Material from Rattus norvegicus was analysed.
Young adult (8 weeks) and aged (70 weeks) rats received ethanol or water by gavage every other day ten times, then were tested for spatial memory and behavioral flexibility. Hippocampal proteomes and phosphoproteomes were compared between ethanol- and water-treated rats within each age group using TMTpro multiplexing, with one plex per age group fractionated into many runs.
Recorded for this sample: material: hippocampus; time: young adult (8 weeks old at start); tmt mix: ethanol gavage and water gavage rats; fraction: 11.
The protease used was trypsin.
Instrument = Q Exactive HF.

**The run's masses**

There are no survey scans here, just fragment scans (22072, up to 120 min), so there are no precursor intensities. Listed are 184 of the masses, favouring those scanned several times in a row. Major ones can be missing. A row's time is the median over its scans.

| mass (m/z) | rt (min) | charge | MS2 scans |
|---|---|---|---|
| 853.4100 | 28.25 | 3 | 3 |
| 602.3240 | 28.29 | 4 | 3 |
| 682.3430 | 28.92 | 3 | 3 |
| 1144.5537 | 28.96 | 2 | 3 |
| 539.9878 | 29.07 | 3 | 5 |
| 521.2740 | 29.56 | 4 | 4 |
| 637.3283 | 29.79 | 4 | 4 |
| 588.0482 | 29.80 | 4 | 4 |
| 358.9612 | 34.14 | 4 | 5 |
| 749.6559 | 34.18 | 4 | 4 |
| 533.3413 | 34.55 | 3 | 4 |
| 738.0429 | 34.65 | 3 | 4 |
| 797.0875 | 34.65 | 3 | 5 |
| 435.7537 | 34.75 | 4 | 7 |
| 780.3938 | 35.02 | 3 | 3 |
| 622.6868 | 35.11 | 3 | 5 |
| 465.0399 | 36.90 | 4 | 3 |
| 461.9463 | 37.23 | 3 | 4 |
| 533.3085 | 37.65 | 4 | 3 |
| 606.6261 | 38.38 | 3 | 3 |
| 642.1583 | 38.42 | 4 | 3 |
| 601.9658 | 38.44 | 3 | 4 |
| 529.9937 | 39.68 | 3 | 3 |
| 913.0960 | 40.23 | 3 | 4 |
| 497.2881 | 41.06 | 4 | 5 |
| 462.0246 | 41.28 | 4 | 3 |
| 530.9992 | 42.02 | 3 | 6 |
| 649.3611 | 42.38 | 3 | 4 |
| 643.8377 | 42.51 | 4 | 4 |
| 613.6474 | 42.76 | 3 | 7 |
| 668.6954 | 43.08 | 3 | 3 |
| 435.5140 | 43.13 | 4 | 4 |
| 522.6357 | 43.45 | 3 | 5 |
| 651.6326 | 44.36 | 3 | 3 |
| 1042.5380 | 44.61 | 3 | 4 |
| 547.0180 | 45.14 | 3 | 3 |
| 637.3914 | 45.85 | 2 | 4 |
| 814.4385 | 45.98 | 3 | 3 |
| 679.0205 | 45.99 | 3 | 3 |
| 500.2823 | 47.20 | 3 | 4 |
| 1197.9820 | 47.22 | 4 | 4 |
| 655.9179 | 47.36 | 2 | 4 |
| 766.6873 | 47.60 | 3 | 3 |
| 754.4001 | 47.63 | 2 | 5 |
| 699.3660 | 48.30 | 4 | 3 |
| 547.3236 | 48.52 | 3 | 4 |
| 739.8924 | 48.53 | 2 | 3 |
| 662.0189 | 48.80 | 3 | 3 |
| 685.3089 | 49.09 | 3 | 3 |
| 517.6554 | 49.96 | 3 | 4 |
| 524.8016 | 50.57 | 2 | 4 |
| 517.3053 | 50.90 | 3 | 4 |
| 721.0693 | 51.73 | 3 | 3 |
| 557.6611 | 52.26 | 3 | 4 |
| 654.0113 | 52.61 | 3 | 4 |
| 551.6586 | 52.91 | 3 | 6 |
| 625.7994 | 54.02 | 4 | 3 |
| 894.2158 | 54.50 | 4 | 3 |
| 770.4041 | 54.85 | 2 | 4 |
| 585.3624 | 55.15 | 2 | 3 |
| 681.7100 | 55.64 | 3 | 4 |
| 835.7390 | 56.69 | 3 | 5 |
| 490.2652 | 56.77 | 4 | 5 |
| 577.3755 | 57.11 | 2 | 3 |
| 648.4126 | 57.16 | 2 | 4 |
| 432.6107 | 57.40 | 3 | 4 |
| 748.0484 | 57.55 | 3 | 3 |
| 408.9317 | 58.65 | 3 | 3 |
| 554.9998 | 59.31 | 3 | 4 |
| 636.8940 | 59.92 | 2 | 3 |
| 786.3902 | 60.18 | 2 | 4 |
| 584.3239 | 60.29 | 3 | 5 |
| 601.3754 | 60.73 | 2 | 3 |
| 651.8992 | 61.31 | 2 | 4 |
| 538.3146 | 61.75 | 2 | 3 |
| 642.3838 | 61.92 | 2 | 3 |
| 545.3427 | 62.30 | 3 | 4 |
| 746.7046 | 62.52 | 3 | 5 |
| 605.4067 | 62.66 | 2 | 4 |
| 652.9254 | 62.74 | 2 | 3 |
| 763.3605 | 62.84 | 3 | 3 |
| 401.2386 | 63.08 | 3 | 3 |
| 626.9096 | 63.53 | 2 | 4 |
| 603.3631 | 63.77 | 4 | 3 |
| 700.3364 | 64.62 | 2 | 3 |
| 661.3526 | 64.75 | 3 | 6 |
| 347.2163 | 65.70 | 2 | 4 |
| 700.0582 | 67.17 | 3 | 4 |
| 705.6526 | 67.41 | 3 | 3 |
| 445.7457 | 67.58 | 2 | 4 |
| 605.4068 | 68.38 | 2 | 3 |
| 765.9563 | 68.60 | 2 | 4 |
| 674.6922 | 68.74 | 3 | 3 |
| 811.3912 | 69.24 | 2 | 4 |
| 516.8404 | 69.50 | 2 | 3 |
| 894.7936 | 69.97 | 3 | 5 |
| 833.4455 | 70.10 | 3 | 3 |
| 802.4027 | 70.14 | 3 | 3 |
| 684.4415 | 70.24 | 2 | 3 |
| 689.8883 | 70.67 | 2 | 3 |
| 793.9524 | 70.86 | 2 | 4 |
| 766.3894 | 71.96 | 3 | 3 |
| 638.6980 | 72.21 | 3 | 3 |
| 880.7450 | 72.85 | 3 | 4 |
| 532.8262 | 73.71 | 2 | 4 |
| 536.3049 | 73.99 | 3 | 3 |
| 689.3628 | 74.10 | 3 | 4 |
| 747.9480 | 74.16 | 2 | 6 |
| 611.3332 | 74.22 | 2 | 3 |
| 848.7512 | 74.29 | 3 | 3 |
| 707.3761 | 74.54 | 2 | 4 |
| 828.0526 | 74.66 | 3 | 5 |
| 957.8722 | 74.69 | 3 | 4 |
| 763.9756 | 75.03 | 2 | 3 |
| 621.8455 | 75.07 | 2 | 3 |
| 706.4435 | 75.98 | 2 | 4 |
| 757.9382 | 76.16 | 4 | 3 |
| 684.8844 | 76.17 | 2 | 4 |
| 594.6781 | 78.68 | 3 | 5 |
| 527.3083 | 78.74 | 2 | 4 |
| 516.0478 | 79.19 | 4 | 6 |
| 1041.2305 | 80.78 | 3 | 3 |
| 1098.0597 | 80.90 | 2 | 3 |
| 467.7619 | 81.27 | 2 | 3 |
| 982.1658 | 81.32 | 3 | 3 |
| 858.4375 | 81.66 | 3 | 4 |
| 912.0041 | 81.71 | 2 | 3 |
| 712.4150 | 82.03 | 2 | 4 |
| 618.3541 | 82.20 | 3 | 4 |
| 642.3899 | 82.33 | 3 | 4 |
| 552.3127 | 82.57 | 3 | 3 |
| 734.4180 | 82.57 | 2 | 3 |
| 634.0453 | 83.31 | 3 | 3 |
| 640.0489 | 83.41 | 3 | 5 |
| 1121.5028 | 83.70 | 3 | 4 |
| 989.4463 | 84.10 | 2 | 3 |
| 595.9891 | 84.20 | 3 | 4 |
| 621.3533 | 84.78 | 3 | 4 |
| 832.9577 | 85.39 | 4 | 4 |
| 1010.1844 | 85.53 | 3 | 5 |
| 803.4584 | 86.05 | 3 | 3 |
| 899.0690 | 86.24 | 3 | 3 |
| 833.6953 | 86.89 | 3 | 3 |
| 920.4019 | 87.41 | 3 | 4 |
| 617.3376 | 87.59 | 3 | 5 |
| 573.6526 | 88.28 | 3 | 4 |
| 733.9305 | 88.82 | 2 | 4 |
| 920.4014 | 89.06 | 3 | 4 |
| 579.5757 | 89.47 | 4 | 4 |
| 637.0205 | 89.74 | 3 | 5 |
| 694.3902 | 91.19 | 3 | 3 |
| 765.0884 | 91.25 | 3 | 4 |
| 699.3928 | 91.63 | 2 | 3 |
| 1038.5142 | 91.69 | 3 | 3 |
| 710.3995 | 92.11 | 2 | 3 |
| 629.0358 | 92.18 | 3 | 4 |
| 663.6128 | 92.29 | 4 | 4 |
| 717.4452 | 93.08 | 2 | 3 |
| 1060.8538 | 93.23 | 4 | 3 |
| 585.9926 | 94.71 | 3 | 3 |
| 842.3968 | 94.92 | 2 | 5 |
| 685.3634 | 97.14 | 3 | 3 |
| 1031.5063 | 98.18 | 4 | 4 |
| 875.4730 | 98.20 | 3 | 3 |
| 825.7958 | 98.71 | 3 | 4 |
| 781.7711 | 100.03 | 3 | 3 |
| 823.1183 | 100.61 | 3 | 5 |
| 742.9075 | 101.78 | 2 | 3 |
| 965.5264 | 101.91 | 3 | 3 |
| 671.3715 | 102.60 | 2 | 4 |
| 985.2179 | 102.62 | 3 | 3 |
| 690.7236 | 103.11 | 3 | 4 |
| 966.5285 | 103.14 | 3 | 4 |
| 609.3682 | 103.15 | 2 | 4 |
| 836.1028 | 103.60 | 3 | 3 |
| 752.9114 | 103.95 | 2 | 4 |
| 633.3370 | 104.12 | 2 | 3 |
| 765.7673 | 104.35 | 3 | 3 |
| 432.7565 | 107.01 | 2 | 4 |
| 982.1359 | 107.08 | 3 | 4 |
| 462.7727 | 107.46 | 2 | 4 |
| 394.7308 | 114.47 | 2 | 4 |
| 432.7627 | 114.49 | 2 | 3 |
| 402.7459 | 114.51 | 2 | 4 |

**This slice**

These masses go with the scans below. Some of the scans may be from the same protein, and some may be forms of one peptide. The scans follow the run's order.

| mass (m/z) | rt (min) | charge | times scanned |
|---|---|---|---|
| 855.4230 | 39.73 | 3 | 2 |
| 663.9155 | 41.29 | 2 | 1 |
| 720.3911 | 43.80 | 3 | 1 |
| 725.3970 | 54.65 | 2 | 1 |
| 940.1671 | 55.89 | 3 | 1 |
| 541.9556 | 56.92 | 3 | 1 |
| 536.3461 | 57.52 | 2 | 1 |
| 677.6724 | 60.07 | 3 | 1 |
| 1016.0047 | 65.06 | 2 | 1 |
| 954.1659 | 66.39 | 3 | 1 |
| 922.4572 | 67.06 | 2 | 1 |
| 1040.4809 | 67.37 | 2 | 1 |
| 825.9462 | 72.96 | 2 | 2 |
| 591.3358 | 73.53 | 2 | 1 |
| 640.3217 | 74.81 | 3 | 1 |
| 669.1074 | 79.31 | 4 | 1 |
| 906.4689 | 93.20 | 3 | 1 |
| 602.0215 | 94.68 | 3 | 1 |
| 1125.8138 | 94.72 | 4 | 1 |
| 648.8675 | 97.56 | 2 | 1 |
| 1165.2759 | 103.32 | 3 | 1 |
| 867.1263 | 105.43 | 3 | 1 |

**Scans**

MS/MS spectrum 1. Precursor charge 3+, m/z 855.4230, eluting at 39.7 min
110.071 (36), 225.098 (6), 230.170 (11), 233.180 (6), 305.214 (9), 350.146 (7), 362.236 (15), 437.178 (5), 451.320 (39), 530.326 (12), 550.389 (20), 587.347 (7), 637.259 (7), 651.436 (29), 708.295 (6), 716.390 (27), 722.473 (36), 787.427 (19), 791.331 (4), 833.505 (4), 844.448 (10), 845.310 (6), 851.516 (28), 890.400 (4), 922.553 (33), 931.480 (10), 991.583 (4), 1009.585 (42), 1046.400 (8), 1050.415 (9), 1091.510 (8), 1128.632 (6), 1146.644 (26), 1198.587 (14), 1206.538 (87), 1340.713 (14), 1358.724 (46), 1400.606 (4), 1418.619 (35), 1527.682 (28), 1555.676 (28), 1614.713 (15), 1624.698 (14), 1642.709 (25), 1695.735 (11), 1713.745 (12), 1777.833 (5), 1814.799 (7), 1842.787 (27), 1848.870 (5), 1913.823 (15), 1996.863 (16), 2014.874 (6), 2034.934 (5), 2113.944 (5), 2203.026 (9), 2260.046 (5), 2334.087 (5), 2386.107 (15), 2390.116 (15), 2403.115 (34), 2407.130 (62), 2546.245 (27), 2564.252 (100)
Peak identities:
imm(H) 110.071
internal HS 225.098
intact tag 305.214
internal PDH 350.146
b1 362.236
internal PDHS 437.178
y1 451.320
b3 530.326
y2 550.389
b4 587.347
internal PDHSAE 637.259
y3 651.436
b5 716.390
y4 722.473
b6 787.427
y5-H2O 833.505
b7 844.448
y5 851.516
y6 922.553
b8 931.480
y7-H2O 991.583
y7 1009.585
b9 1091.510
y8-H2O 1128.632
y8 1146.644
b10 1206.538
y10-H2O 1340.713
y10 1358.724
b12-H2O 1400.606
b12 1418.619
a13 1527.682
b13 1555.676
a14 1614.713
b14-H2O 1624.698
b14 1642.709
b15-H2O 1695.735
b15 1713.745
y14 1777.833
a16 1814.799
b16 1842.787
y15 1848.870
b17 1913.823
b18-H2O 1996.863
b18 2014.874
y17 2034.934
b19 2113.944
y19 2203.026
p 2564.252
Match: [+304.2071]-GPAGEAGSC[+57.0215]DPDHSAEATVK[+304.2071] (near certain)

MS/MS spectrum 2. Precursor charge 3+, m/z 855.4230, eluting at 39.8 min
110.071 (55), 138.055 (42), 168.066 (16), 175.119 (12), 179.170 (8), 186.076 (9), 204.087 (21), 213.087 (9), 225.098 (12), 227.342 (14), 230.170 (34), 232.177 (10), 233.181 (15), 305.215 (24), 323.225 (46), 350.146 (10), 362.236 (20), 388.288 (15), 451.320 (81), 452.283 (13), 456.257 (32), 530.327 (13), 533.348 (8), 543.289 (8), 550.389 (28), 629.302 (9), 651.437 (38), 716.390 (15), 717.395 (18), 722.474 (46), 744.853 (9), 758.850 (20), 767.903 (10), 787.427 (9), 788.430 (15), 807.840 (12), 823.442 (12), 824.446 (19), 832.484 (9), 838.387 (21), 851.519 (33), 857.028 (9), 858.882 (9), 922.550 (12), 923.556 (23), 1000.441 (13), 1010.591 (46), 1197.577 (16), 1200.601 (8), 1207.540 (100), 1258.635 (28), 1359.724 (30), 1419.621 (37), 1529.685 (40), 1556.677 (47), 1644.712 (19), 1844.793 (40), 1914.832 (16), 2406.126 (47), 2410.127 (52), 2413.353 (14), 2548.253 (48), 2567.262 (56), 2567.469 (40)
The same precursor as scan 1 and at about the same time. Recurring here: scan 1's b5, b6, y1, y2, y3, y4, y5 and y6.
Peak identities:
imm(H) 110.071
intact tag 305.215
internal PDH 350.146
b1 362.236
y1 451.320
b3 530.327
y2 550.389
y3 651.437
b5 716.390
y4 722.474
b6 787.427
y5 851.519
y6 922.550
Match: [+304.2071]-GPAGEAGSC[+57.0215]DPDHSAEATVK[+304.2071] (near certain)

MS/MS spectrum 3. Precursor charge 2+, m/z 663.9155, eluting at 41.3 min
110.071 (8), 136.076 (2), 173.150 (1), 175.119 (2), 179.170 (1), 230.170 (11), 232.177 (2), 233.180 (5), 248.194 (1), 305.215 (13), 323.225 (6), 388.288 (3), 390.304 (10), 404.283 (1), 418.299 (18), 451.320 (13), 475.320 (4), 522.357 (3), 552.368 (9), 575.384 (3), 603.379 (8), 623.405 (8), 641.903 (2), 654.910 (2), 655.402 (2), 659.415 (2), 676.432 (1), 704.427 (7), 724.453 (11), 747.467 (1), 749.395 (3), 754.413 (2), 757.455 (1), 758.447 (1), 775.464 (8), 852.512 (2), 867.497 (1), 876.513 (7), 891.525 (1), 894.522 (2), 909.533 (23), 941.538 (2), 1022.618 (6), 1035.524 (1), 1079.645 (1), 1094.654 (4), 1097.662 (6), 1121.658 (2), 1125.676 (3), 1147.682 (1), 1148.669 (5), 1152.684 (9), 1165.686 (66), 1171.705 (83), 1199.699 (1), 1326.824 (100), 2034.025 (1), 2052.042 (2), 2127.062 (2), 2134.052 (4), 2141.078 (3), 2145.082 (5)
Peak identities:
intact tag 305.215
a1 390.304
b1 418.299
y1 451.320
b2 475.320
y2 552.368
a3 575.384
b3 603.379
y3 623.405
p-H2O^2 654.910
p-NH3^2 655.402
a4 676.432
b4 704.427
y4 724.453
a5 747.467
b5-H2O 757.455
b5 775.464
y5 852.512
b6 876.513
y6-H2O 891.525
y6 909.533
p 1326.824
Match: [+304.2071]-IGQTATK[+304.2071] (near certain)

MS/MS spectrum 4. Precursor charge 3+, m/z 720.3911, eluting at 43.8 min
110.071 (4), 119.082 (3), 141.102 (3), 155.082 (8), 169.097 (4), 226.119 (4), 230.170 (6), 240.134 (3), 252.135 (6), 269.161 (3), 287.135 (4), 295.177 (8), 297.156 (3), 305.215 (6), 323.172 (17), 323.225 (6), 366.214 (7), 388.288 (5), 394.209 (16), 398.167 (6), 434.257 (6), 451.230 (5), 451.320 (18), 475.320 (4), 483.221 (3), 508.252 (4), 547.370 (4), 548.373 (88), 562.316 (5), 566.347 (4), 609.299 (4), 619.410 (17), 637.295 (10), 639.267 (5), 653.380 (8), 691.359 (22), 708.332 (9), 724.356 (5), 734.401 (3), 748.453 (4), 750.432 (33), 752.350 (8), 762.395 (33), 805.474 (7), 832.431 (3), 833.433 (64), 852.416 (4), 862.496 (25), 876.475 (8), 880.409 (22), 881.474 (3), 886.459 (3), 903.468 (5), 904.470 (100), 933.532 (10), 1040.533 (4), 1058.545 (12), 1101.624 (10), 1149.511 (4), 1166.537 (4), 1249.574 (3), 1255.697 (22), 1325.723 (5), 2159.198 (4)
Peak identities:
internal AP-CO 141.102
internal PG 155.082
internal AP 169.097
internal APG 226.119
internal AAP 240.134
internal PGP 252.135
internal AAPG 297.156
intact tag 305.215
internal APGP 323.172
y4-NH3^2 366.214
internal PGPAA 394.209
b1 434.257
internal PGPAAG 451.230
y1 451.320
internal PAAGGE 483.221
y2 548.373
b2 562.316
y3 619.410
b3 691.359
a4 734.401
y4 748.453
b4 762.395
y5 805.474
b5 833.433
y6 862.496
a6 876.475
b6-H2O 886.459
b6 904.470
y7 933.532
b8-H2O 1040.533
b8 1058.545
y9 1101.624
y11 1255.697
Match: [+304.2071]-EQEAAAPGPAAGGEAPK[+304.2071] (near certain)

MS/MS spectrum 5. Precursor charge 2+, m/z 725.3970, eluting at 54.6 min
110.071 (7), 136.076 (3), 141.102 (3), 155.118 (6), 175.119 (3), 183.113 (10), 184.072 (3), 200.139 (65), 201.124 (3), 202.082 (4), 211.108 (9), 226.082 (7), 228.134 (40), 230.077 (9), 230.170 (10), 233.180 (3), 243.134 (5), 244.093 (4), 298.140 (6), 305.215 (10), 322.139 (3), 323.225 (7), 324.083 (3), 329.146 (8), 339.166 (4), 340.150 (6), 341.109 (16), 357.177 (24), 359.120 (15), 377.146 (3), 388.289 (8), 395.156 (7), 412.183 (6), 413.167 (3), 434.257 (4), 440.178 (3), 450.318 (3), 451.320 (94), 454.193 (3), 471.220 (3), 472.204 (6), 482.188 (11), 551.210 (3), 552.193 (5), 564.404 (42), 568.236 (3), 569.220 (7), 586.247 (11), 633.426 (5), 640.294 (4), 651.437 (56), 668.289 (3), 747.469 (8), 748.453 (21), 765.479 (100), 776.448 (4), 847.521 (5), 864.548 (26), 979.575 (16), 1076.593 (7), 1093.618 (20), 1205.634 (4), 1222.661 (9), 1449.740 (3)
Peak identities:
internal SL-H2O 183.113
internal NS-H2O 184.072
a2 200.139
internal SL 201.124
internal NS 202.082
b2-NH3 211.108
internal EN-H2O 226.082
b2 228.134
internal ND 230.077
internal LE 243.134
internal EN 244.093
intact tag 305.215
internal NDV 329.146
b3-H2O 339.166
b3-NH3 340.150
internal END-H2O 341.109
b3 357.177
internal END 359.120
y1 451.320
b4-NH3 454.193
b4 471.220
internal LEND 472.204
y2 564.404
b5-H2O 568.236
b5-NH3 569.220
b5 586.247
y3-H2O 633.426
y3 651.437
b6-NH3 668.289
y4-H2O 747.469
y4-NH3 748.453
y4 765.479
y5-NH3 847.521
y5 864.548
y6 979.575
y7-NH3 1076.593
y7 1093.618
y8-NH3 1205.634
y8 1222.661
Match: NLENDVNSLK[+304.2071] (near certain)

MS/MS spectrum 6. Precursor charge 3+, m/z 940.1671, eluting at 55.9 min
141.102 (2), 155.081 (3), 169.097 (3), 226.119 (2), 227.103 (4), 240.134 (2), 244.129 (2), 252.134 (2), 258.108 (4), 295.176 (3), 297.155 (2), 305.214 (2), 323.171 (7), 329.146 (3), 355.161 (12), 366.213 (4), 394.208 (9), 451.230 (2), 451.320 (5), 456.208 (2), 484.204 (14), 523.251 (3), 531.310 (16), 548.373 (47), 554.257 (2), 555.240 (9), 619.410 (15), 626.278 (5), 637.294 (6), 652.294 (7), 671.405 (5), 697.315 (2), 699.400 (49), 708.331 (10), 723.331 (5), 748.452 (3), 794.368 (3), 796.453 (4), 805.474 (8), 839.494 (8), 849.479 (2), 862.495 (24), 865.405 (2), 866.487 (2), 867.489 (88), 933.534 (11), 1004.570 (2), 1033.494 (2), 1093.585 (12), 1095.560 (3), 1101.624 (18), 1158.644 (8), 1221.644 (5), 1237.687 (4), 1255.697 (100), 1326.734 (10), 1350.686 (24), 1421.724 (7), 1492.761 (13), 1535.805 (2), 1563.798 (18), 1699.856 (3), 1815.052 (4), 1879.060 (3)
Against scan 4, the neutral mass is about 659.33 Da heavier. Shared peaks include scan 4's y2, y3, y4, y5, y6, y7, y9 and y11. Moved by the same mass: that scan's b1 to 1093.585 (b8 here), b2 to 1221.644 (b9 here), b3 to 1350.686 (b10 here), b4 to 1421.724 (b11 here), b5 to 1492.761 (b12 here).
Peak identities:
internal PA-CO 141.102
internal PG 155.081
internal PA 169.097
internal APG 226.119
internal EP 227.103
internal APA 240.134
internal PGP 252.134
internal EQ 258.108
internal AAPG 297.155
intact tag 305.214
internal APGP 323.171
internal QEA 329.146
internal PEQ 355.161
y4-NH3^2 366.213
internal PGPAA 394.208
internal PGPAAG 451.230
y1 451.320
internal PEQE 484.204
internal PAPEQ 523.251
b2 531.310
y2 548.373
internal PEQEA 555.240
y3 619.410
internal PEQEAA 626.278
internal PAPEQE 652.294
a4 671.405
b4 699.400
y4 748.452
b5 796.453
y5 805.474
a6 839.494
b6-H2O 849.479
y6 862.495
b6 867.489
y7 933.534
y8 1004.570
b8 1093.585
y9 1101.624
y10 1158.644
b9 1221.644
y11-H2O 1237.687
y11 1255.697
y12 1326.734
b10 1350.686
b11 1421.724
b12 1492.761
a13 1535.805
b13 1563.798
b15-H2O 1699.856
Match: [+304.2071]-PEPAPAPEQEAAAPGPAAGGEAPK[+304.2071] (near certain)

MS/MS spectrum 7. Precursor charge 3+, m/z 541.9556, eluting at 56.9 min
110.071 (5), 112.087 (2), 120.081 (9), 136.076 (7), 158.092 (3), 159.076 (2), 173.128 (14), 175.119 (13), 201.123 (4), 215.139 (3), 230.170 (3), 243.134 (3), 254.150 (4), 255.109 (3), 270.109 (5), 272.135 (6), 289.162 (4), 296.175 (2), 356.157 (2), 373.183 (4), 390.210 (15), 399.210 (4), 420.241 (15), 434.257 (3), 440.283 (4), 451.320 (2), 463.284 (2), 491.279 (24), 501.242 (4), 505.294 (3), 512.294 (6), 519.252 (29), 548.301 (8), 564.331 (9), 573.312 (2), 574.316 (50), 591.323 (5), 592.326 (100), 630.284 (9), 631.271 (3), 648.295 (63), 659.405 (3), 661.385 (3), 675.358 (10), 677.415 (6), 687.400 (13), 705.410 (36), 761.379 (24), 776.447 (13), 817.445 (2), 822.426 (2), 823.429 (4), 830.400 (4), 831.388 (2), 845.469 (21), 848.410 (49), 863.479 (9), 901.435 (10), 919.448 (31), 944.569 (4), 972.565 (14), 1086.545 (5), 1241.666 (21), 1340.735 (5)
Peak identities:
imm(R-NH3) 112.087
y1-NH3 158.092
internal AS 159.076
internal SL-CO 173.128
y1 175.119
internal SL 201.123
internal TI 215.139
internal LE 243.134
y2-NH3 272.135
y2 289.162
y3-NH3 373.183
y3 390.210
b1 420.241
a2 463.284
b2 491.279
y4-H2O 501.242
y4 519.252
a3 564.331
b3-H2O 574.316
b3 592.326
y5-H2O 630.284
y5-NH3 631.271
y5 648.295
a4 677.415
b4-H2O 687.400
b4 705.410
y6 761.379
b5 776.447
y7-H2O 830.400
y7-NH3 831.388
b6-H2O 845.469
y7 848.410
b6 863.479
y8-H2O 901.435
y8 919.448
Match: [+304.2071]-DATIASLEETNR (near certain)

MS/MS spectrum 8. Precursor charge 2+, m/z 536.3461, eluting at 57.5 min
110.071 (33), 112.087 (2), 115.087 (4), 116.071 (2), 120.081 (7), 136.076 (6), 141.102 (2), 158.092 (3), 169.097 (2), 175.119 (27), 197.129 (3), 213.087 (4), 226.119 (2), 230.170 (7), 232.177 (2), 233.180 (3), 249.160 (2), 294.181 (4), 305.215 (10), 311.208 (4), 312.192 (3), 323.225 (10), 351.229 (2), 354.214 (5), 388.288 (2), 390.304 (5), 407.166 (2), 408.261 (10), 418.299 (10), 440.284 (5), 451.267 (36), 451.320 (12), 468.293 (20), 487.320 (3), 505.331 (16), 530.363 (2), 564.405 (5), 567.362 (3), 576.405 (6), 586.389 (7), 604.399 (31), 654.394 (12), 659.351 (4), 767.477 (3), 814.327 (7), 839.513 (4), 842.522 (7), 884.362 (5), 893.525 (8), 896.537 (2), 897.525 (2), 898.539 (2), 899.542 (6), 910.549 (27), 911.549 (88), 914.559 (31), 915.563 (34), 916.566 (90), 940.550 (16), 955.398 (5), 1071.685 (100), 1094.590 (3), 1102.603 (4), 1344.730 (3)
Peak identities:
imm(R-NH3) 112.087
y1-NH3 158.092
y1 175.119
internal VPP 294.181
intact tag 305.215
y3-NH3 354.214
a1 390.304
b1 418.299
y4-NH3 451.267
y4 468.293
b2-H2O 487.320
b2 505.331
y5 567.362
a3 576.405
b3-H2O 586.389
b3 604.399
y6 654.394
p 1071.685
Match: [+304.2071]-ISVPPVR (near certain)

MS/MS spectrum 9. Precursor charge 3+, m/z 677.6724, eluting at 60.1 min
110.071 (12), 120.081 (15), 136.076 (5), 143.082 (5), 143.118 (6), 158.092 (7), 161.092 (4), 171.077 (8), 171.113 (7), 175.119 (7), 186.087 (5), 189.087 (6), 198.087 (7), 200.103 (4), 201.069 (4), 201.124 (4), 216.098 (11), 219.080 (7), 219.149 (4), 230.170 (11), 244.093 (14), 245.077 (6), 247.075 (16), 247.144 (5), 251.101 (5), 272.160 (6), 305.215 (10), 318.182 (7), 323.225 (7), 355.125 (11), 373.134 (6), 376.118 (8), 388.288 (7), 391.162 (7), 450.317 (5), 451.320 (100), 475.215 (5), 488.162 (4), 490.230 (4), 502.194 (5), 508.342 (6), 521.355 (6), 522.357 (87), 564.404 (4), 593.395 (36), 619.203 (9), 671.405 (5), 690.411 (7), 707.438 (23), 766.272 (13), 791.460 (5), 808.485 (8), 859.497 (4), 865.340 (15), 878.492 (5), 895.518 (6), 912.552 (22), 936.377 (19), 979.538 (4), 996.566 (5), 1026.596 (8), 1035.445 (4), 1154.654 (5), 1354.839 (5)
Peak identities:
imm(F) 120.081
internal AA 143.082
internal VA-CO 143.118
internal NA-CO 158.092
internal TS-CO 161.092
internal TS-H2O 171.077
internal VA 171.113
internal NA 186.087
internal TS 189.087
internal TN-H2O 198.087
internal VT 201.124
internal TN 216.098
a2 219.080
internal FV-CO 219.149
internal EN 244.093
internal DE 245.077
b2 247.075
internal FV 247.144
internal AVT 272.160
intact tag 305.215
internal FVA 318.182
internal ENE-H2O 355.125
internal ENE 373.134
b3 376.118
internal NEF 391.162
y1 451.320
internal DENE 488.162
internal NEFV 490.230
y2 522.357
y3 593.395
b5 619.203
y4-NH3 690.411
y4 707.438
b6 766.272
y5-NH3 791.460
y5 808.485
b7 865.340
y6-NH3 878.492
y6 895.518
b8 936.377
y7-NH3 979.538
y7 996.566
b9 1035.445
Match: MDENEFVAVTSTNAAK[+304.2071] (near certain)

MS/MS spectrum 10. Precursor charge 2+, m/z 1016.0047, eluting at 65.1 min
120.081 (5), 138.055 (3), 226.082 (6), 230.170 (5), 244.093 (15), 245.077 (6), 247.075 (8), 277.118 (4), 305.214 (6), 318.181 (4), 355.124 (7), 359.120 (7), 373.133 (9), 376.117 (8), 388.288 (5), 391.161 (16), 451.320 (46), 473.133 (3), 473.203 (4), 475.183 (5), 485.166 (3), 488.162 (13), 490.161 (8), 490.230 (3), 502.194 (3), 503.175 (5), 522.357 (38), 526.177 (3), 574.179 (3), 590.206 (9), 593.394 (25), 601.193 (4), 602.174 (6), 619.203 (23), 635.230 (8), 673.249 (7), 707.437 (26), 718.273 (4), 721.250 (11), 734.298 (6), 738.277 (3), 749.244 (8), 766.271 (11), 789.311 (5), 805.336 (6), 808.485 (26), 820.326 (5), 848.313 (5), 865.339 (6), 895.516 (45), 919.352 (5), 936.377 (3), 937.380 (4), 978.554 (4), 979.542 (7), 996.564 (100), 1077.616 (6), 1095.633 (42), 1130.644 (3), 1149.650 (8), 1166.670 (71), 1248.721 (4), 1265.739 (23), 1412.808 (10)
Same neutral mass as scan 9, in a different charge state, but 5 min later. The peaks in common include scan 9's b8, y1, y2, y3, y4, y5, y6 and y7.
Peak identities:
imm(F) 120.081
internal EN-H2O 226.082
internal EN 244.093
internal DE 245.077
b2 247.075
internal EF 277.118
intact tag 305.214
internal FVA 318.181
internal ENE-H2O 355.124
internal DEN 359.120
internal ENE 373.133
b3 376.117
internal NEF 391.161
y1 451.320
b4-NH3 473.133
internal DENE 488.162
b4 490.161
internal NEFV 490.230
y2 522.357
y3 593.394
b5-H2O 601.193
b5-NH3 602.174
b5 619.203
y4 707.437
a6 738.277
b6-NH3 749.244
b6 766.271
y5 808.485
b7-NH3 848.313
b7 865.339
y6 895.516
b8-NH3 919.352
b8 936.377
b8 M+1 937.380
y7-H2O 978.554
y7-NH3 979.542
y7 996.564
y8-H2O 1077.616
y8 1095.633
y9-NH3 1149.650
y9 1166.670
y10-NH3 1248.721
y10 1265.739
y11 1412.808
Match: MDENEFVAVTSTNAAK[+304.2071] (near certain)

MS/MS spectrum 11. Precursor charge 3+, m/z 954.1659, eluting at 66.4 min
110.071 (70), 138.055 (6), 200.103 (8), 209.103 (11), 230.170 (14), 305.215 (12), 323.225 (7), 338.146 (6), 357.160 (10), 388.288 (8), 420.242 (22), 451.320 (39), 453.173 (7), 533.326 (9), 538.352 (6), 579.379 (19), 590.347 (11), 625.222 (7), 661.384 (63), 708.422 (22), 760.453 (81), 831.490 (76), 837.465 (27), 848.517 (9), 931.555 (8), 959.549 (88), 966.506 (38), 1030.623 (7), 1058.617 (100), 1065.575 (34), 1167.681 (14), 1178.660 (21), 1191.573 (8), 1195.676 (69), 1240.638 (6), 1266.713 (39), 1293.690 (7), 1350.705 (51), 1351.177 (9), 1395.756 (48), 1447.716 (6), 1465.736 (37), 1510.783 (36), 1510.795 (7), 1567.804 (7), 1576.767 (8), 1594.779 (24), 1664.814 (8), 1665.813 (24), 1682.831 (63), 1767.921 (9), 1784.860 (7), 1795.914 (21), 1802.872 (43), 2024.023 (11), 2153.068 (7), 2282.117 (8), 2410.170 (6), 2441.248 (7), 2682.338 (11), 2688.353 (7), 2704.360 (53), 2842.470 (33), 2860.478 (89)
Peak identities:
imm(H) 110.071
internal AQ 200.103
internal HA 209.103
intact tag 305.215
internal HAE 338.146
b1 420.242
y1 451.320
internal HAEN[+0.9840] 453.173
b2 533.326
y2 579.379
b3 590.347
b4 661.384
y3 708.422
b5 760.453
b6 831.490
y4 837.465
a7 931.555
b7 959.549
y5 966.506
a8 1030.623
b8 1058.617
y6 1065.575
a9 1167.681
y7 1178.660
b9 1195.676
b10 1266.713
y8 1293.690
y9 1350.705
b11 1395.756
y10-H2O 1447.716
y10 1465.736
b12 1510.783
b13 1567.804
y11-H2O 1576.767
y11 1594.779
b14-H2O 1664.814
y12 1665.813
b14 1682.831
a15 1767.921
y13-H2O 1784.860
b15 1795.914
y13 1802.872
b17 2024.023
b18 2153.068
b19 2282.117
b20 2410.170
y20 2441.248
p 2860.478
Match: [+304.2071]-DLGAVAQVHAEN[+0.9840]GDIVEEEQK[+304.2071] (near certain)

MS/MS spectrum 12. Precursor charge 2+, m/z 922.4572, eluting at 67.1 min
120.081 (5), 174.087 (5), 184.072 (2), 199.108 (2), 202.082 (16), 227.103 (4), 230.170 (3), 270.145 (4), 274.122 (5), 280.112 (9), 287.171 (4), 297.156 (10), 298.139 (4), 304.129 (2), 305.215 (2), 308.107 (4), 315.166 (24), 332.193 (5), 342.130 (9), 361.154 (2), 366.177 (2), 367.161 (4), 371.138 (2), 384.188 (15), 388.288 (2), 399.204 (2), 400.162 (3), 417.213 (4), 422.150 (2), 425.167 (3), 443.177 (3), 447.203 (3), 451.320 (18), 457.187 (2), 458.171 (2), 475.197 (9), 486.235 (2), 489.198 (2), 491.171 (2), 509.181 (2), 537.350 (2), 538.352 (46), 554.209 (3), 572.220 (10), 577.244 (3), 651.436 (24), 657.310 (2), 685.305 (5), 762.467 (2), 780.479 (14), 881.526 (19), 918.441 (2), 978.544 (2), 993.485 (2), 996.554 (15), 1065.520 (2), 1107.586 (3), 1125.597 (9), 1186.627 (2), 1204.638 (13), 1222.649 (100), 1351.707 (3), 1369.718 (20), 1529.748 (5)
Peak identities:
imm(F) 120.081
a2 174.087
b2-H2O 184.072
internal PE-CO 199.108
b2 202.082
internal PE 227.103
internal LC[+57.0215] 274.122
internal C[+57.0215]F-CO 280.112
a3 287.171
b3-H2O 297.156
b3-NH3 298.139
intact tag 305.215
internal C[+57.0215]F 308.107
b3 315.166
internal PED 342.130
internal SLC[+57.0215] 361.154
internal PEDT 443.177
a4 447.203
y1 451.320
b4-H2O 457.187
b4-NH3 458.171
b4 475.197
internal FPED 489.198
y2 538.352
internal PEDTE 572.220
y3 651.436
internal PEDTEI 685.305
y4-H2O 762.467
y4 780.479
y5 881.526
y6-H2O 978.544
y6 996.554
y7-H2O 1107.586
y7 1125.597
y8-H2O 1204.638
y8 1222.649
y9-H2O 1351.707
y9 1369.718
y10 1529.748
Match: NSLC[+57.0215]FPEDTEISK[+304.2071] (near certain)

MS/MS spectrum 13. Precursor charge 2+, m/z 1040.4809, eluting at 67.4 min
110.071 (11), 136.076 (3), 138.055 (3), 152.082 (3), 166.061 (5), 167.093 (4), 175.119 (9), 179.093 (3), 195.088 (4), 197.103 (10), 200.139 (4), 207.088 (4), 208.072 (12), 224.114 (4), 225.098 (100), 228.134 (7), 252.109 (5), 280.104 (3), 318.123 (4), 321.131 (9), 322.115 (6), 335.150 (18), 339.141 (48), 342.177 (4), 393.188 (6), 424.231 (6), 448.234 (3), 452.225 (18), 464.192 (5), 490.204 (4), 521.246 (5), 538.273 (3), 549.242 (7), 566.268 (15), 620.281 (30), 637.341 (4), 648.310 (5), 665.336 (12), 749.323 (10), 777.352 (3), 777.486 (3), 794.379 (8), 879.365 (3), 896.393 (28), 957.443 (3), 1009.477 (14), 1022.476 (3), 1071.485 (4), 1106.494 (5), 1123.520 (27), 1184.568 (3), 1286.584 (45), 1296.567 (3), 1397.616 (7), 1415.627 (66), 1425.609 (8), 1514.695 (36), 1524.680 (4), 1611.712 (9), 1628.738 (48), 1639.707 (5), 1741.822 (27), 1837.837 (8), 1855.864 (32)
Peak identities:
imm(H) 110.071
imm(Y) 136.076
y1 175.119
a2 197.103
internal NL-CO 200.139
b2-H2O 207.088
internal HN-CO 224.114
b2 225.098
internal NL 228.134
internal HN 252.109
y2-NH3 318.123
b3-H2O 321.131
b3-NH3 322.115
y2 335.150
b3 339.141
internal NLN 342.177
a4 424.231
b4 452.225
y3 464.192
a5 538.273
b5-NH3 549.242
b5 566.268
y5 620.281
a6 637.341
b6-NH3 648.310
b6 665.336
y6 749.323
b7-NH3 777.352
b7 794.379
y7-NH3 879.365
y7 896.393
b8 957.443
y8 1009.477
b9 1071.485
y9-NH3 1106.494
y9 1123.520
b10 1184.568
y10 1286.584
y11-H2O 1397.616
y11 1415.627
y12 1514.695
y13-NH3 1611.712
y13 1628.738
y14 1741.822
y15 1855.864
Match: SHNLNVEYNIFEGVEC[+57.0215]R (near certain)

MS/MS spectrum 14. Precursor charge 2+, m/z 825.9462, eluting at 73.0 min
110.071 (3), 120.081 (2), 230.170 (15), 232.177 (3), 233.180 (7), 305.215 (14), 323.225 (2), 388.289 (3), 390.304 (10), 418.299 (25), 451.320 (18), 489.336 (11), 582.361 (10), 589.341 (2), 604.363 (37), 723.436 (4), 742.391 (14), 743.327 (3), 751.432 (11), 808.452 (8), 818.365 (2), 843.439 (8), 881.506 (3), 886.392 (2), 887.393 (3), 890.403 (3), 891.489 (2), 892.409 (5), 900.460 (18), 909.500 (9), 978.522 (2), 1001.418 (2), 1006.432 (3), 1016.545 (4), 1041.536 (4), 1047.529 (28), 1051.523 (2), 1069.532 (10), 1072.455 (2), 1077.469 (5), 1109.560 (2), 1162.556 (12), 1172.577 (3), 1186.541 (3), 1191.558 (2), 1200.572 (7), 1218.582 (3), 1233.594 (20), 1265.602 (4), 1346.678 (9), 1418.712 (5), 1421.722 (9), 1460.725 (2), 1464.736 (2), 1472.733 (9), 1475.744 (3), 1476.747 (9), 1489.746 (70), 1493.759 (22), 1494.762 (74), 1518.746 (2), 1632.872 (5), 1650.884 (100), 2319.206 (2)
Peak identities:
imm(F) 120.081
intact tag 305.215
a1 390.304
b1 418.299
y1 451.320
b2 489.336
y2 582.361
b3 604.363
a4 723.436
y3 742.391
b4 751.432
b5 808.452
y4 843.439
a6 881.506
b6-H2O 891.489
y5 900.460
b6 909.500
a7 1041.536
y6 1047.529
b7-H2O 1051.523
b7 1069.532
y7 1162.556
a8 1172.577
b8 1200.572
y8 1233.594
p 1650.884
Match: [+304.2071]-LADFGTC[+57.0215]MK[+304.2071] (near certain)

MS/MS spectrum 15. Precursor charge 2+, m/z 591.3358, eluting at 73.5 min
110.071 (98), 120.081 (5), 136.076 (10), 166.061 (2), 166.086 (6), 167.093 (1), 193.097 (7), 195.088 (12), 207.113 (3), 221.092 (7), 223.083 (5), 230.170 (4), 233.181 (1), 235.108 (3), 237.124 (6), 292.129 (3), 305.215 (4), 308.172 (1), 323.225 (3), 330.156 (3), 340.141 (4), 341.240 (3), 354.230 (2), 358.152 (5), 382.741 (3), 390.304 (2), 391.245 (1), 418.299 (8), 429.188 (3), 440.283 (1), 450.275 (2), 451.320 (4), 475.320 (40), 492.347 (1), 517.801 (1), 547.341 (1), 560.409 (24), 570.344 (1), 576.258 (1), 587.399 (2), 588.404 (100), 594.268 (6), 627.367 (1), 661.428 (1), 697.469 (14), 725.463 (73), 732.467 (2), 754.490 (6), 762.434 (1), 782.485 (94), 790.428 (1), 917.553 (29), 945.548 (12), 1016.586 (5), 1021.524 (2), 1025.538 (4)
Peak identities:
imm(H) 110.071
imm(F) 120.081
imm(Y) 136.076
y1 166.086
internal HG-CO 167.093
internal GY-CO 193.097
internal HG 195.088
internal YA-CO 207.113
internal GY 221.092
internal YA 235.108
y2 237.124
internal GYA 292.129
intact tag 305.215
internal GIH 308.172
b4-H2O^2 354.230
internal HGY 358.152
b5-H2O^2 382.741
a1 390.304
b1 418.299
internal HGYA 429.188
b2 475.320
a3 560.409
b3 588.404
y5 594.268
a4 697.469
b4 725.463
a5 754.490
b5 782.485
a6 917.553
b6 945.548
b7 1016.586
Match: [+304.2071]-LGIHGYAF (near certain)

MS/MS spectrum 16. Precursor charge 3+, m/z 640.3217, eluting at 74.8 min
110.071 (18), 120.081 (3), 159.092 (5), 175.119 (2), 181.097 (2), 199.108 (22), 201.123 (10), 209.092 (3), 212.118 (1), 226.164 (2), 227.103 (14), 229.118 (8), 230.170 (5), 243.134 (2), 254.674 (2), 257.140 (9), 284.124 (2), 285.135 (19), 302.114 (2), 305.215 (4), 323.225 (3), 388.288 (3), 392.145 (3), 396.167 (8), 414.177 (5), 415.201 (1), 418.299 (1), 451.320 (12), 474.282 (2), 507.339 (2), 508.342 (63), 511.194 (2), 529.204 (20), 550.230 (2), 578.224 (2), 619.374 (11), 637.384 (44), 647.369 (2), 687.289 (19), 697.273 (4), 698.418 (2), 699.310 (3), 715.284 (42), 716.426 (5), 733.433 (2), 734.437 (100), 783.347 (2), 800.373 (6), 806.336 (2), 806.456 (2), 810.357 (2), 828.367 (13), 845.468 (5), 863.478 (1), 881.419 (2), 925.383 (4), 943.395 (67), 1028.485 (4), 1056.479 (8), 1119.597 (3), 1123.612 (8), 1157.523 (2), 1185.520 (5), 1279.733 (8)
Peak identities:
imm(H) 110.071
imm(F) 120.081
imm(W) 159.092
internal EP-CO 199.108
internal ID-CO 201.123
internal EP-H2O 209.092
y1^2 226.164
internal EP 227.103
internal ID 229.118
internal LE 243.134
y2^2 254.674
a2 257.140
internal PEG 284.124
b2 285.135
internal DW 302.114
intact tag 305.215
internal FED 392.145
b3-H2O 396.167
b3 414.177
internal DWI 415.201
y1 451.320
y2 508.342
b4-H2O 511.194
b4 529.204
internal FEDW 578.224
y3-H2O 619.374
y3 637.384
a5 687.289
b5-H2O 697.273
b5 715.284
y4-H2O 716.426
y4 734.437
a6 800.373
b6-H2O 810.357
b6 828.367
y5-H2O 845.468
y5 863.478
b7-H2O 925.383
b7 943.395
a8 1028.485
b8 1056.479
a9 1157.523
b9 1185.520
Match: HFEDWIDLEPEGK[+304.2071] (near certain)

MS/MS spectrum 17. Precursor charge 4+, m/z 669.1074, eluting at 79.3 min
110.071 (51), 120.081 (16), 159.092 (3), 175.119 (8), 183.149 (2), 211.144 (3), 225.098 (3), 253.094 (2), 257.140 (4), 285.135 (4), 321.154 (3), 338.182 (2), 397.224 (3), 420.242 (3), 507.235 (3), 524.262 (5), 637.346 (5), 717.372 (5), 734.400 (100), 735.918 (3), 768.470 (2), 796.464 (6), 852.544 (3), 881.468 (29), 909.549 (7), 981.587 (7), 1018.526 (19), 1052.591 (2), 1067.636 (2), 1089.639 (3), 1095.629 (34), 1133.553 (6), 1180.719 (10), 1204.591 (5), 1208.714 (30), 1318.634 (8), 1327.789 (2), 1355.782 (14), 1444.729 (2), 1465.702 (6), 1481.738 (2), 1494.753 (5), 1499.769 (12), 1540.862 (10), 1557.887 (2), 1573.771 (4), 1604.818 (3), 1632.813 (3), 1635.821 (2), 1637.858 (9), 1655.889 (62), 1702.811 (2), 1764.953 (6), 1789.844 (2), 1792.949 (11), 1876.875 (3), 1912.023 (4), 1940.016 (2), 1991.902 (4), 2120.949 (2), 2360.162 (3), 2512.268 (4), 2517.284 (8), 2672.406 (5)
Peak identities:
imm(H) 110.071
imm(F) 120.081
imm(W) 159.092
y1 175.119
internal PL-CO 183.149
internal PL 211.144
internal DH-CO 225.098
internal DH 253.094
internal HF-CO 257.140
internal HF 285.135
y2-NH3 321.154
y2 338.182
internal PLW 397.224
b1 420.242
y3-NH3 507.235
y3 524.262
y4 637.346
y5-NH3 717.372
y5 734.400
b2 852.544
y6 881.468
b3 981.587
y7 1018.526
a4 1067.636
b4 1095.629
y8 1133.553
a5 1180.719
y9 1204.591
b5 1208.714
y10 1318.634
a6 1327.789
b6 1355.782
y11 1465.702
b8 1540.862
b9 1655.889
a10 1764.953
b10 1792.949
a11 1912.023
b11 1940.016
Match: [+304.2071]-DK[+304.2071]ENIFNADHFPLWYR (near certain)

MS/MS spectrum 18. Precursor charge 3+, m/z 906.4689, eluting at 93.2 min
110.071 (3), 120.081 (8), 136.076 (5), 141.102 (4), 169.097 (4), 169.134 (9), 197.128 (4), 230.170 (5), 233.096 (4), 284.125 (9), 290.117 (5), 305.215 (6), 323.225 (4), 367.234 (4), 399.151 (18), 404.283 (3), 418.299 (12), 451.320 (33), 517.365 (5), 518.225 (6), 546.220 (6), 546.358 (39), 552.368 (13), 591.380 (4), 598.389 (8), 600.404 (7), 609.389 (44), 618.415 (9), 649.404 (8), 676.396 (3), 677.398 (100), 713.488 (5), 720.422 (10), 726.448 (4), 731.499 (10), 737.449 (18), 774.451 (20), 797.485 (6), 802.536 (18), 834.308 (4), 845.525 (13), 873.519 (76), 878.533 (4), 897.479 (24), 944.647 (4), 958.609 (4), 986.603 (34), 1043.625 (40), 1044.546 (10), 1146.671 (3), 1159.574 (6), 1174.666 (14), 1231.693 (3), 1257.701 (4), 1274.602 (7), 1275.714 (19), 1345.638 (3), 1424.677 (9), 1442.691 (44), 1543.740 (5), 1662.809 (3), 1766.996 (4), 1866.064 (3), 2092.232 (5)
Peak identities:
imm(F) 120.081
internal PA-CO 141.102
internal PA 169.097
internal PV-CO 169.134
internal PV 197.128
internal MT 233.096
internal PAD 284.125
internal GMT 290.117
intact tag 305.215
internal PVLG 367.234
internal PADD 399.151
b1 418.299
y1 451.320
internal PADDF 546.220
b2 546.358
y2 552.368
y3-H2O 591.380
y3 609.389
a3 649.404
b3 677.398
y4-NH3 720.422
y4 737.449
b4 774.451
a5 845.525
b5 873.519
y5 897.479
a6 958.609
b6 986.603
b7 1043.625
y6 1044.546
a8 1146.671
y7 1159.574
b8 1174.666
b9-H2O 1257.701
y8 1274.602
b9 1275.714
y9 1345.638
y10-H2O 1424.677
y10 1442.691
y11 1543.740
Match: [+304.2071]-LQMPVLGMTPADDFC[+57.0215]QGTK[+304.2071] (near certain)

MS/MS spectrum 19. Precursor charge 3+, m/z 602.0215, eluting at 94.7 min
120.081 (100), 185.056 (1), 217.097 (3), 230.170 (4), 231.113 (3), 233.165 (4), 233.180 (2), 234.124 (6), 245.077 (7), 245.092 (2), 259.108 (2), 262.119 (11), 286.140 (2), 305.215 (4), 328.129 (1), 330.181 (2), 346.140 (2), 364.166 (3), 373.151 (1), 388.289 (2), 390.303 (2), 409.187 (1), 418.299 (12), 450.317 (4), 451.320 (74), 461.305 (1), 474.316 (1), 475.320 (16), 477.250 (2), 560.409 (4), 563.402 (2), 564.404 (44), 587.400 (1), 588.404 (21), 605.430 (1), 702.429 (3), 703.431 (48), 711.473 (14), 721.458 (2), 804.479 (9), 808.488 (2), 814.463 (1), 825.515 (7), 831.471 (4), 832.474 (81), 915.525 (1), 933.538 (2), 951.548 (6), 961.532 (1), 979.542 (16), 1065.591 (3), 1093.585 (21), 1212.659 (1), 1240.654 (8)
Peak identities:
imm(F) 120.081
internal FN-CO 234.124
internal DE 245.077
internal FN 262.119
internal GLD 286.140
intact tag 305.215
a1 390.303
internal FNF 409.187
b1 418.299
y1 451.320
b2 475.320
a3 560.409
y2 564.404
b3 588.404
b4 703.431
y3 711.473
a5 804.479
y4-NH3 808.488
b5-H2O 814.463
y4 825.515
b5 832.474
a6 951.548
b6-H2O 961.532
b6 979.542
a7 1065.591
b7 1093.585
a8 1212.659
b8 1240.654
Match: [+304.2071]-LGLDEFNFIK[+304.2071] (near certain)

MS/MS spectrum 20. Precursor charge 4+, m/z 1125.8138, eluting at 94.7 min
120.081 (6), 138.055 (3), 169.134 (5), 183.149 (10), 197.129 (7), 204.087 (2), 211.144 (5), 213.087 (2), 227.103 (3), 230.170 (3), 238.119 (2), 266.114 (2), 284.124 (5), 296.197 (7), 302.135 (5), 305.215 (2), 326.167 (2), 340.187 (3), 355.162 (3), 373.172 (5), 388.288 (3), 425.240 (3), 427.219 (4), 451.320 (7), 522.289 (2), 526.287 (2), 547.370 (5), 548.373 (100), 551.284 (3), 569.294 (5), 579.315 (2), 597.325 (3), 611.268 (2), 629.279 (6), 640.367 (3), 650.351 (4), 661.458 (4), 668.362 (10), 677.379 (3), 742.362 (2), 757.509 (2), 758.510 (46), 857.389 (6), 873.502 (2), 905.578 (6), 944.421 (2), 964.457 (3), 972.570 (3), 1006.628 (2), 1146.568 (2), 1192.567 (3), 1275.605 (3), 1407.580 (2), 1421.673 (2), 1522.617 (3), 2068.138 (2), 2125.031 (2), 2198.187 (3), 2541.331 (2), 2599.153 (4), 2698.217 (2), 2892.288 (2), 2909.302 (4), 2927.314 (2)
Peak identities:
imm(F) 120.081
internal PV-CO 169.134
internal PI-CO 183.149
internal PV 197.129
internal PI 211.144
b2-H2O 213.087
internal PE 227.103
b3-H2O 284.124
internal PVV 296.197
b3 302.135
intact tag 305.215
internal PEL 340.187
b4-H2O 355.162
b4 373.172
internal VVPE 425.240
internal PELS 427.219
y1 451.320
internal PVVPE 522.289
y2 548.373
b6-H2O 551.284
b6 569.294
internal PELSSD 629.279
a7 640.367
b7-H2O 650.351
y3 661.458
b7 668.362
y4 758.510
y5 905.578
y6 1006.628
y14 2198.187
y17 2541.331
Match: ETAAPVVPELSSDIDSSNFDDIEDDK[+304.2071]GDVETFPIPK[+304.2071] (very likely)

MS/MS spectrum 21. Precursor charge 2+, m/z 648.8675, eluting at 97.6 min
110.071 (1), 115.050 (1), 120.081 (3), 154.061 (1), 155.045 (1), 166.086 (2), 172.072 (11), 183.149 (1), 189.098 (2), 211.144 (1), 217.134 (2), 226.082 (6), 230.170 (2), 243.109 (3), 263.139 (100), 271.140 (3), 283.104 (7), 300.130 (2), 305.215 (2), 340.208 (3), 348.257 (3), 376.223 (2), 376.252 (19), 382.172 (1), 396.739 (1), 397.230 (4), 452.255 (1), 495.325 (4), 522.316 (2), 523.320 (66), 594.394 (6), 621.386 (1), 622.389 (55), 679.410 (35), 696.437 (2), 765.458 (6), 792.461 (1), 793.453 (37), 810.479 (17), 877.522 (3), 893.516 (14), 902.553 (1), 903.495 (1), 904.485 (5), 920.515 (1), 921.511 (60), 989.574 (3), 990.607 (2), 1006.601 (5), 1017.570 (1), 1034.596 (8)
Peak identities:
imm(F) 120.081
y1 166.086
internal GN 172.072
internal LP-CO 183.149
internal LP 211.144
internal NQ 243.109
y2 263.139
internal VGN 271.140
internal GNQ 300.130
intact tag 305.215
a1 348.257
y3 376.223
b1 376.252
a2 495.325
b2 523.320
a3 594.394
b3 622.389
b4 679.410
a5 765.458
b5 793.453
a6 893.516
b6-H2O 903.495
b6-NH3 904.485
b6 921.511
a7 1006.601
b7-NH3 1017.570
b7 1034.596
Match: [+304.2071]-AFVGNQLPF (near certain)

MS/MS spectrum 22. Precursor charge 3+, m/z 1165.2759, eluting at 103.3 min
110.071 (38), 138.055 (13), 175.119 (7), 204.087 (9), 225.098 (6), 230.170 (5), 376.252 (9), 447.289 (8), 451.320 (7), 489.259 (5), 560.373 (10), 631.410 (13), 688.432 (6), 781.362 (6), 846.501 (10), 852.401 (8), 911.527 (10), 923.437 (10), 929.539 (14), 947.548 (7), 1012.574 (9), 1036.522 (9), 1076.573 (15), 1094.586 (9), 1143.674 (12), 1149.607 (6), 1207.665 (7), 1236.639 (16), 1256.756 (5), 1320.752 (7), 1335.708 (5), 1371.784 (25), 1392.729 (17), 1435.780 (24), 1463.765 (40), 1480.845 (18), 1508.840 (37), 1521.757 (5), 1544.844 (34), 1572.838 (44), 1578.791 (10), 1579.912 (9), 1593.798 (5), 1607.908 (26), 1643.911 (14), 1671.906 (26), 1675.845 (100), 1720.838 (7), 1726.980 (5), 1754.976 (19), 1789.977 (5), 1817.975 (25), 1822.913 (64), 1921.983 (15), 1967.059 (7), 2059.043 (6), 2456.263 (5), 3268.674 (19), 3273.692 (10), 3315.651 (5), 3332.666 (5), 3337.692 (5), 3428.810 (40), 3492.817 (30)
Peak identities:
imm(H) 110.071
y1 175.119
b1 376.252
b2 447.289
y3 489.259
b3 560.373
b4 631.410
b5 688.432
y5 781.362
b7 846.501
y6 852.401
y7 923.437
b8-H2O 929.539
b8 947.548
y8 1036.522
b9-H2O 1076.573
b9 1094.586
b10-CH4SO 1143.674
y9 1149.607
b10 1207.665
y10 1236.639
b11-CH4SO 1256.756
b11 1320.752
y11 1335.708
b12-CH4SO 1371.784
y12 1392.729
b12 1435.780
y13 1463.765
b13-CH4SO 1508.840
a13 1544.844
b13 1572.838
y14 1578.791
b14-CH4SO 1607.908
a14 1643.911
b14 1671.906
y15 1675.845
b15-CH4SO 1754.976
y16 1822.913
y17 1921.983
b17-CH4SO 1967.059
y18 2059.043
Match: [+304.2071]-AALAGGTTM[+15.9949]ILDHVFPDAGVSLLAAYEQWR (near certain)

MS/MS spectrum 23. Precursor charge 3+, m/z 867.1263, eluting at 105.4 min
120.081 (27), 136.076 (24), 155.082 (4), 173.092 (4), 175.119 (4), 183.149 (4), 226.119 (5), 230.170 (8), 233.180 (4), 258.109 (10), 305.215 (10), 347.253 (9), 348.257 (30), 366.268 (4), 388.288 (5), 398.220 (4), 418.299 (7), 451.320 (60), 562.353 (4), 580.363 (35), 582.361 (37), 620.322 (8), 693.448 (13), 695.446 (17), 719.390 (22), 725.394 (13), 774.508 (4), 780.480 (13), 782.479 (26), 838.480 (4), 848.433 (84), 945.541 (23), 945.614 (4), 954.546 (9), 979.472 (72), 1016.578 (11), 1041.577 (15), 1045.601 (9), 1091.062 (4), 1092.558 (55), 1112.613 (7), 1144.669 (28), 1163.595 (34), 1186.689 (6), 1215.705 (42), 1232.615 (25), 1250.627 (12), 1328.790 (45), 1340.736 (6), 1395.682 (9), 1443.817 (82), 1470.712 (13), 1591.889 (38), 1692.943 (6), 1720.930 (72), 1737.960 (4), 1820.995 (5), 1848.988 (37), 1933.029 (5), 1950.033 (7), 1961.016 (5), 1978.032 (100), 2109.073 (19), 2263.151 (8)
Peak identities:
imm(Y) 136.076
intact tag 305.215
y1 451.320
y2 582.361
b3 620.322
y3 695.446
b4 719.390
y4 782.479
b5 848.433
y5 945.541
b6 979.472
y6 1016.578
b7 1092.558
b8 1163.595
y8 1186.689
b9-H2O 1232.615
b9 1250.627
b10-H2O 1395.682
b11 1470.712
Match: [+304.2071]-EDAVEMLASYGLAYSLMK[+304.2071] (near certain)

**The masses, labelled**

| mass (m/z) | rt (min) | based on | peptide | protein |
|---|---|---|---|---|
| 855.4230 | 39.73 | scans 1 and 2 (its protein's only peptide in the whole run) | [+304.2071]-GPAGEAGSC[+57.0215]DPDHSAEATVK[+304.2071] | RCG50516, isoform CRA_c (A6KCK5) (rests on one peptide) |
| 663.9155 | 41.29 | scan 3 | [+304.2071]-IGQTATK[+304.2071] | Prkce |
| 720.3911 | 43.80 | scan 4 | [+304.2071]-EQEAAAPGPAAGGEAPK[+304.2071] | Basp1 |
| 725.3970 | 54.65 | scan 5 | NLENDVNSLK[+304.2071] | Rock2 |
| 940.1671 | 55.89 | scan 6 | [+304.2071]-PEPAPAPEQEAAAPGPAAGGEAPK[+304.2071] | Basp1 |
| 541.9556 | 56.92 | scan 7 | [+304.2071]-DATIASLEETNR | Rock2 |
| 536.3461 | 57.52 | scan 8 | [+304.2071]-ISVPPVR | Dpysl4 |
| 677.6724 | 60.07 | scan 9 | MDENEFVAVTSTNAAK[+304.2071] | Dpysl4 |
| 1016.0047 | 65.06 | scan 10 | MDENEFVAVTSTNAAK[+304.2071] | Dpysl4 |
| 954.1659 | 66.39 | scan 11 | [+304.2071]-DLGAVAQVHAEN[+0.9840]GDIVEEEQK[+304.2071] | Dpysl4 |
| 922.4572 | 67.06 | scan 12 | NSLC[+57.0215]FPEDTEISK[+304.2071] | Rock2 |
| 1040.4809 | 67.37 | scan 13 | SHNLNVEYNIFEGVEC[+57.0215]R | Dpysl4 |
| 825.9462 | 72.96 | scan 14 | [+304.2071]-LADFGTC[+57.0215]MK[+304.2071] | Rock2 (or a close relative) |
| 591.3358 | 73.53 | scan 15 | [+304.2071]-LGIHGYAF | Cacna2d3 |
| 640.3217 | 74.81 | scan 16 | HFEDWIDLEPEGK[+304.2071] | Prkce |
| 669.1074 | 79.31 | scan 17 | [+304.2071]-DK[+304.2071]ENIFNADHFPLWYR | Cacna2d3 |
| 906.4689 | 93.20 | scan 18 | [+304.2071]-LQMPVLGMTPADDFC[+57.0215]QGTK[+304.2071] | Dpysl4 |
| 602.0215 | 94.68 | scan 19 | [+304.2071]-LGLDEFNFIK[+304.2071] | Prkce |
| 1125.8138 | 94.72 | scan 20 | ETAAPVVPELSSDIDSSNFDDIEDDK[+304.2071]GDVETFPIPK[+304.2071] | Rock2 |
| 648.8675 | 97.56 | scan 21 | [+304.2071]-AFVGNQLPF | Rock2 (or a close relative) |
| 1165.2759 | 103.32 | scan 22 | [+304.2071]-AALAGGTTM[+15.9949]ILDHVFPDAGVSLLAAYEQWR | Dpysl4 |
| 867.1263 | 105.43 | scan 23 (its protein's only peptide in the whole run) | [+304.2071]-EDAVEMLASYGLAYSLMK[+304.2071] | Ankh (rests on one peptide) |

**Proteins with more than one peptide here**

- Scans 3, 16 and 19: 3 peptides of Protein kinase C epsilon type (Prkce, P09216). These scans cover residues 51-57, 112-124 and 403-412 of its 737 residues.
- Scans 4 and 6: 2 peptides of Brain acid soluble protein 1 (Basp1, Q05175). These scans cover residues 99-122 of its 220 residues.
- Scans 5, 7, 12, 14, 20 and 21: 6 peptides of Rho-associated protein kinase 2 (Rock2, Q62868). These scans cover residues 230-238, 311-323, 366-410, 528-537 and 965-976 of its 1388 residues. 2 of the peptides could also come from a close relative.
- Scans 8, 9, 10, 11, 13, 18 and 22: 6 peptides of Dihydropyrimidinase-related protein 4 (Dpysl4, Q62951). These scans cover residues 68-116, 182-202, 367-382, 416-432 and 518-524 of its 564 residues.
- Scans 15 and 17: 2 peptides of Voltage-dependent calcium channel subunit alpha-2/delta-3 (Cacna2d3, Q8CFG5). These scans cover residues 512-519 and 750-765 of its 1085 residues.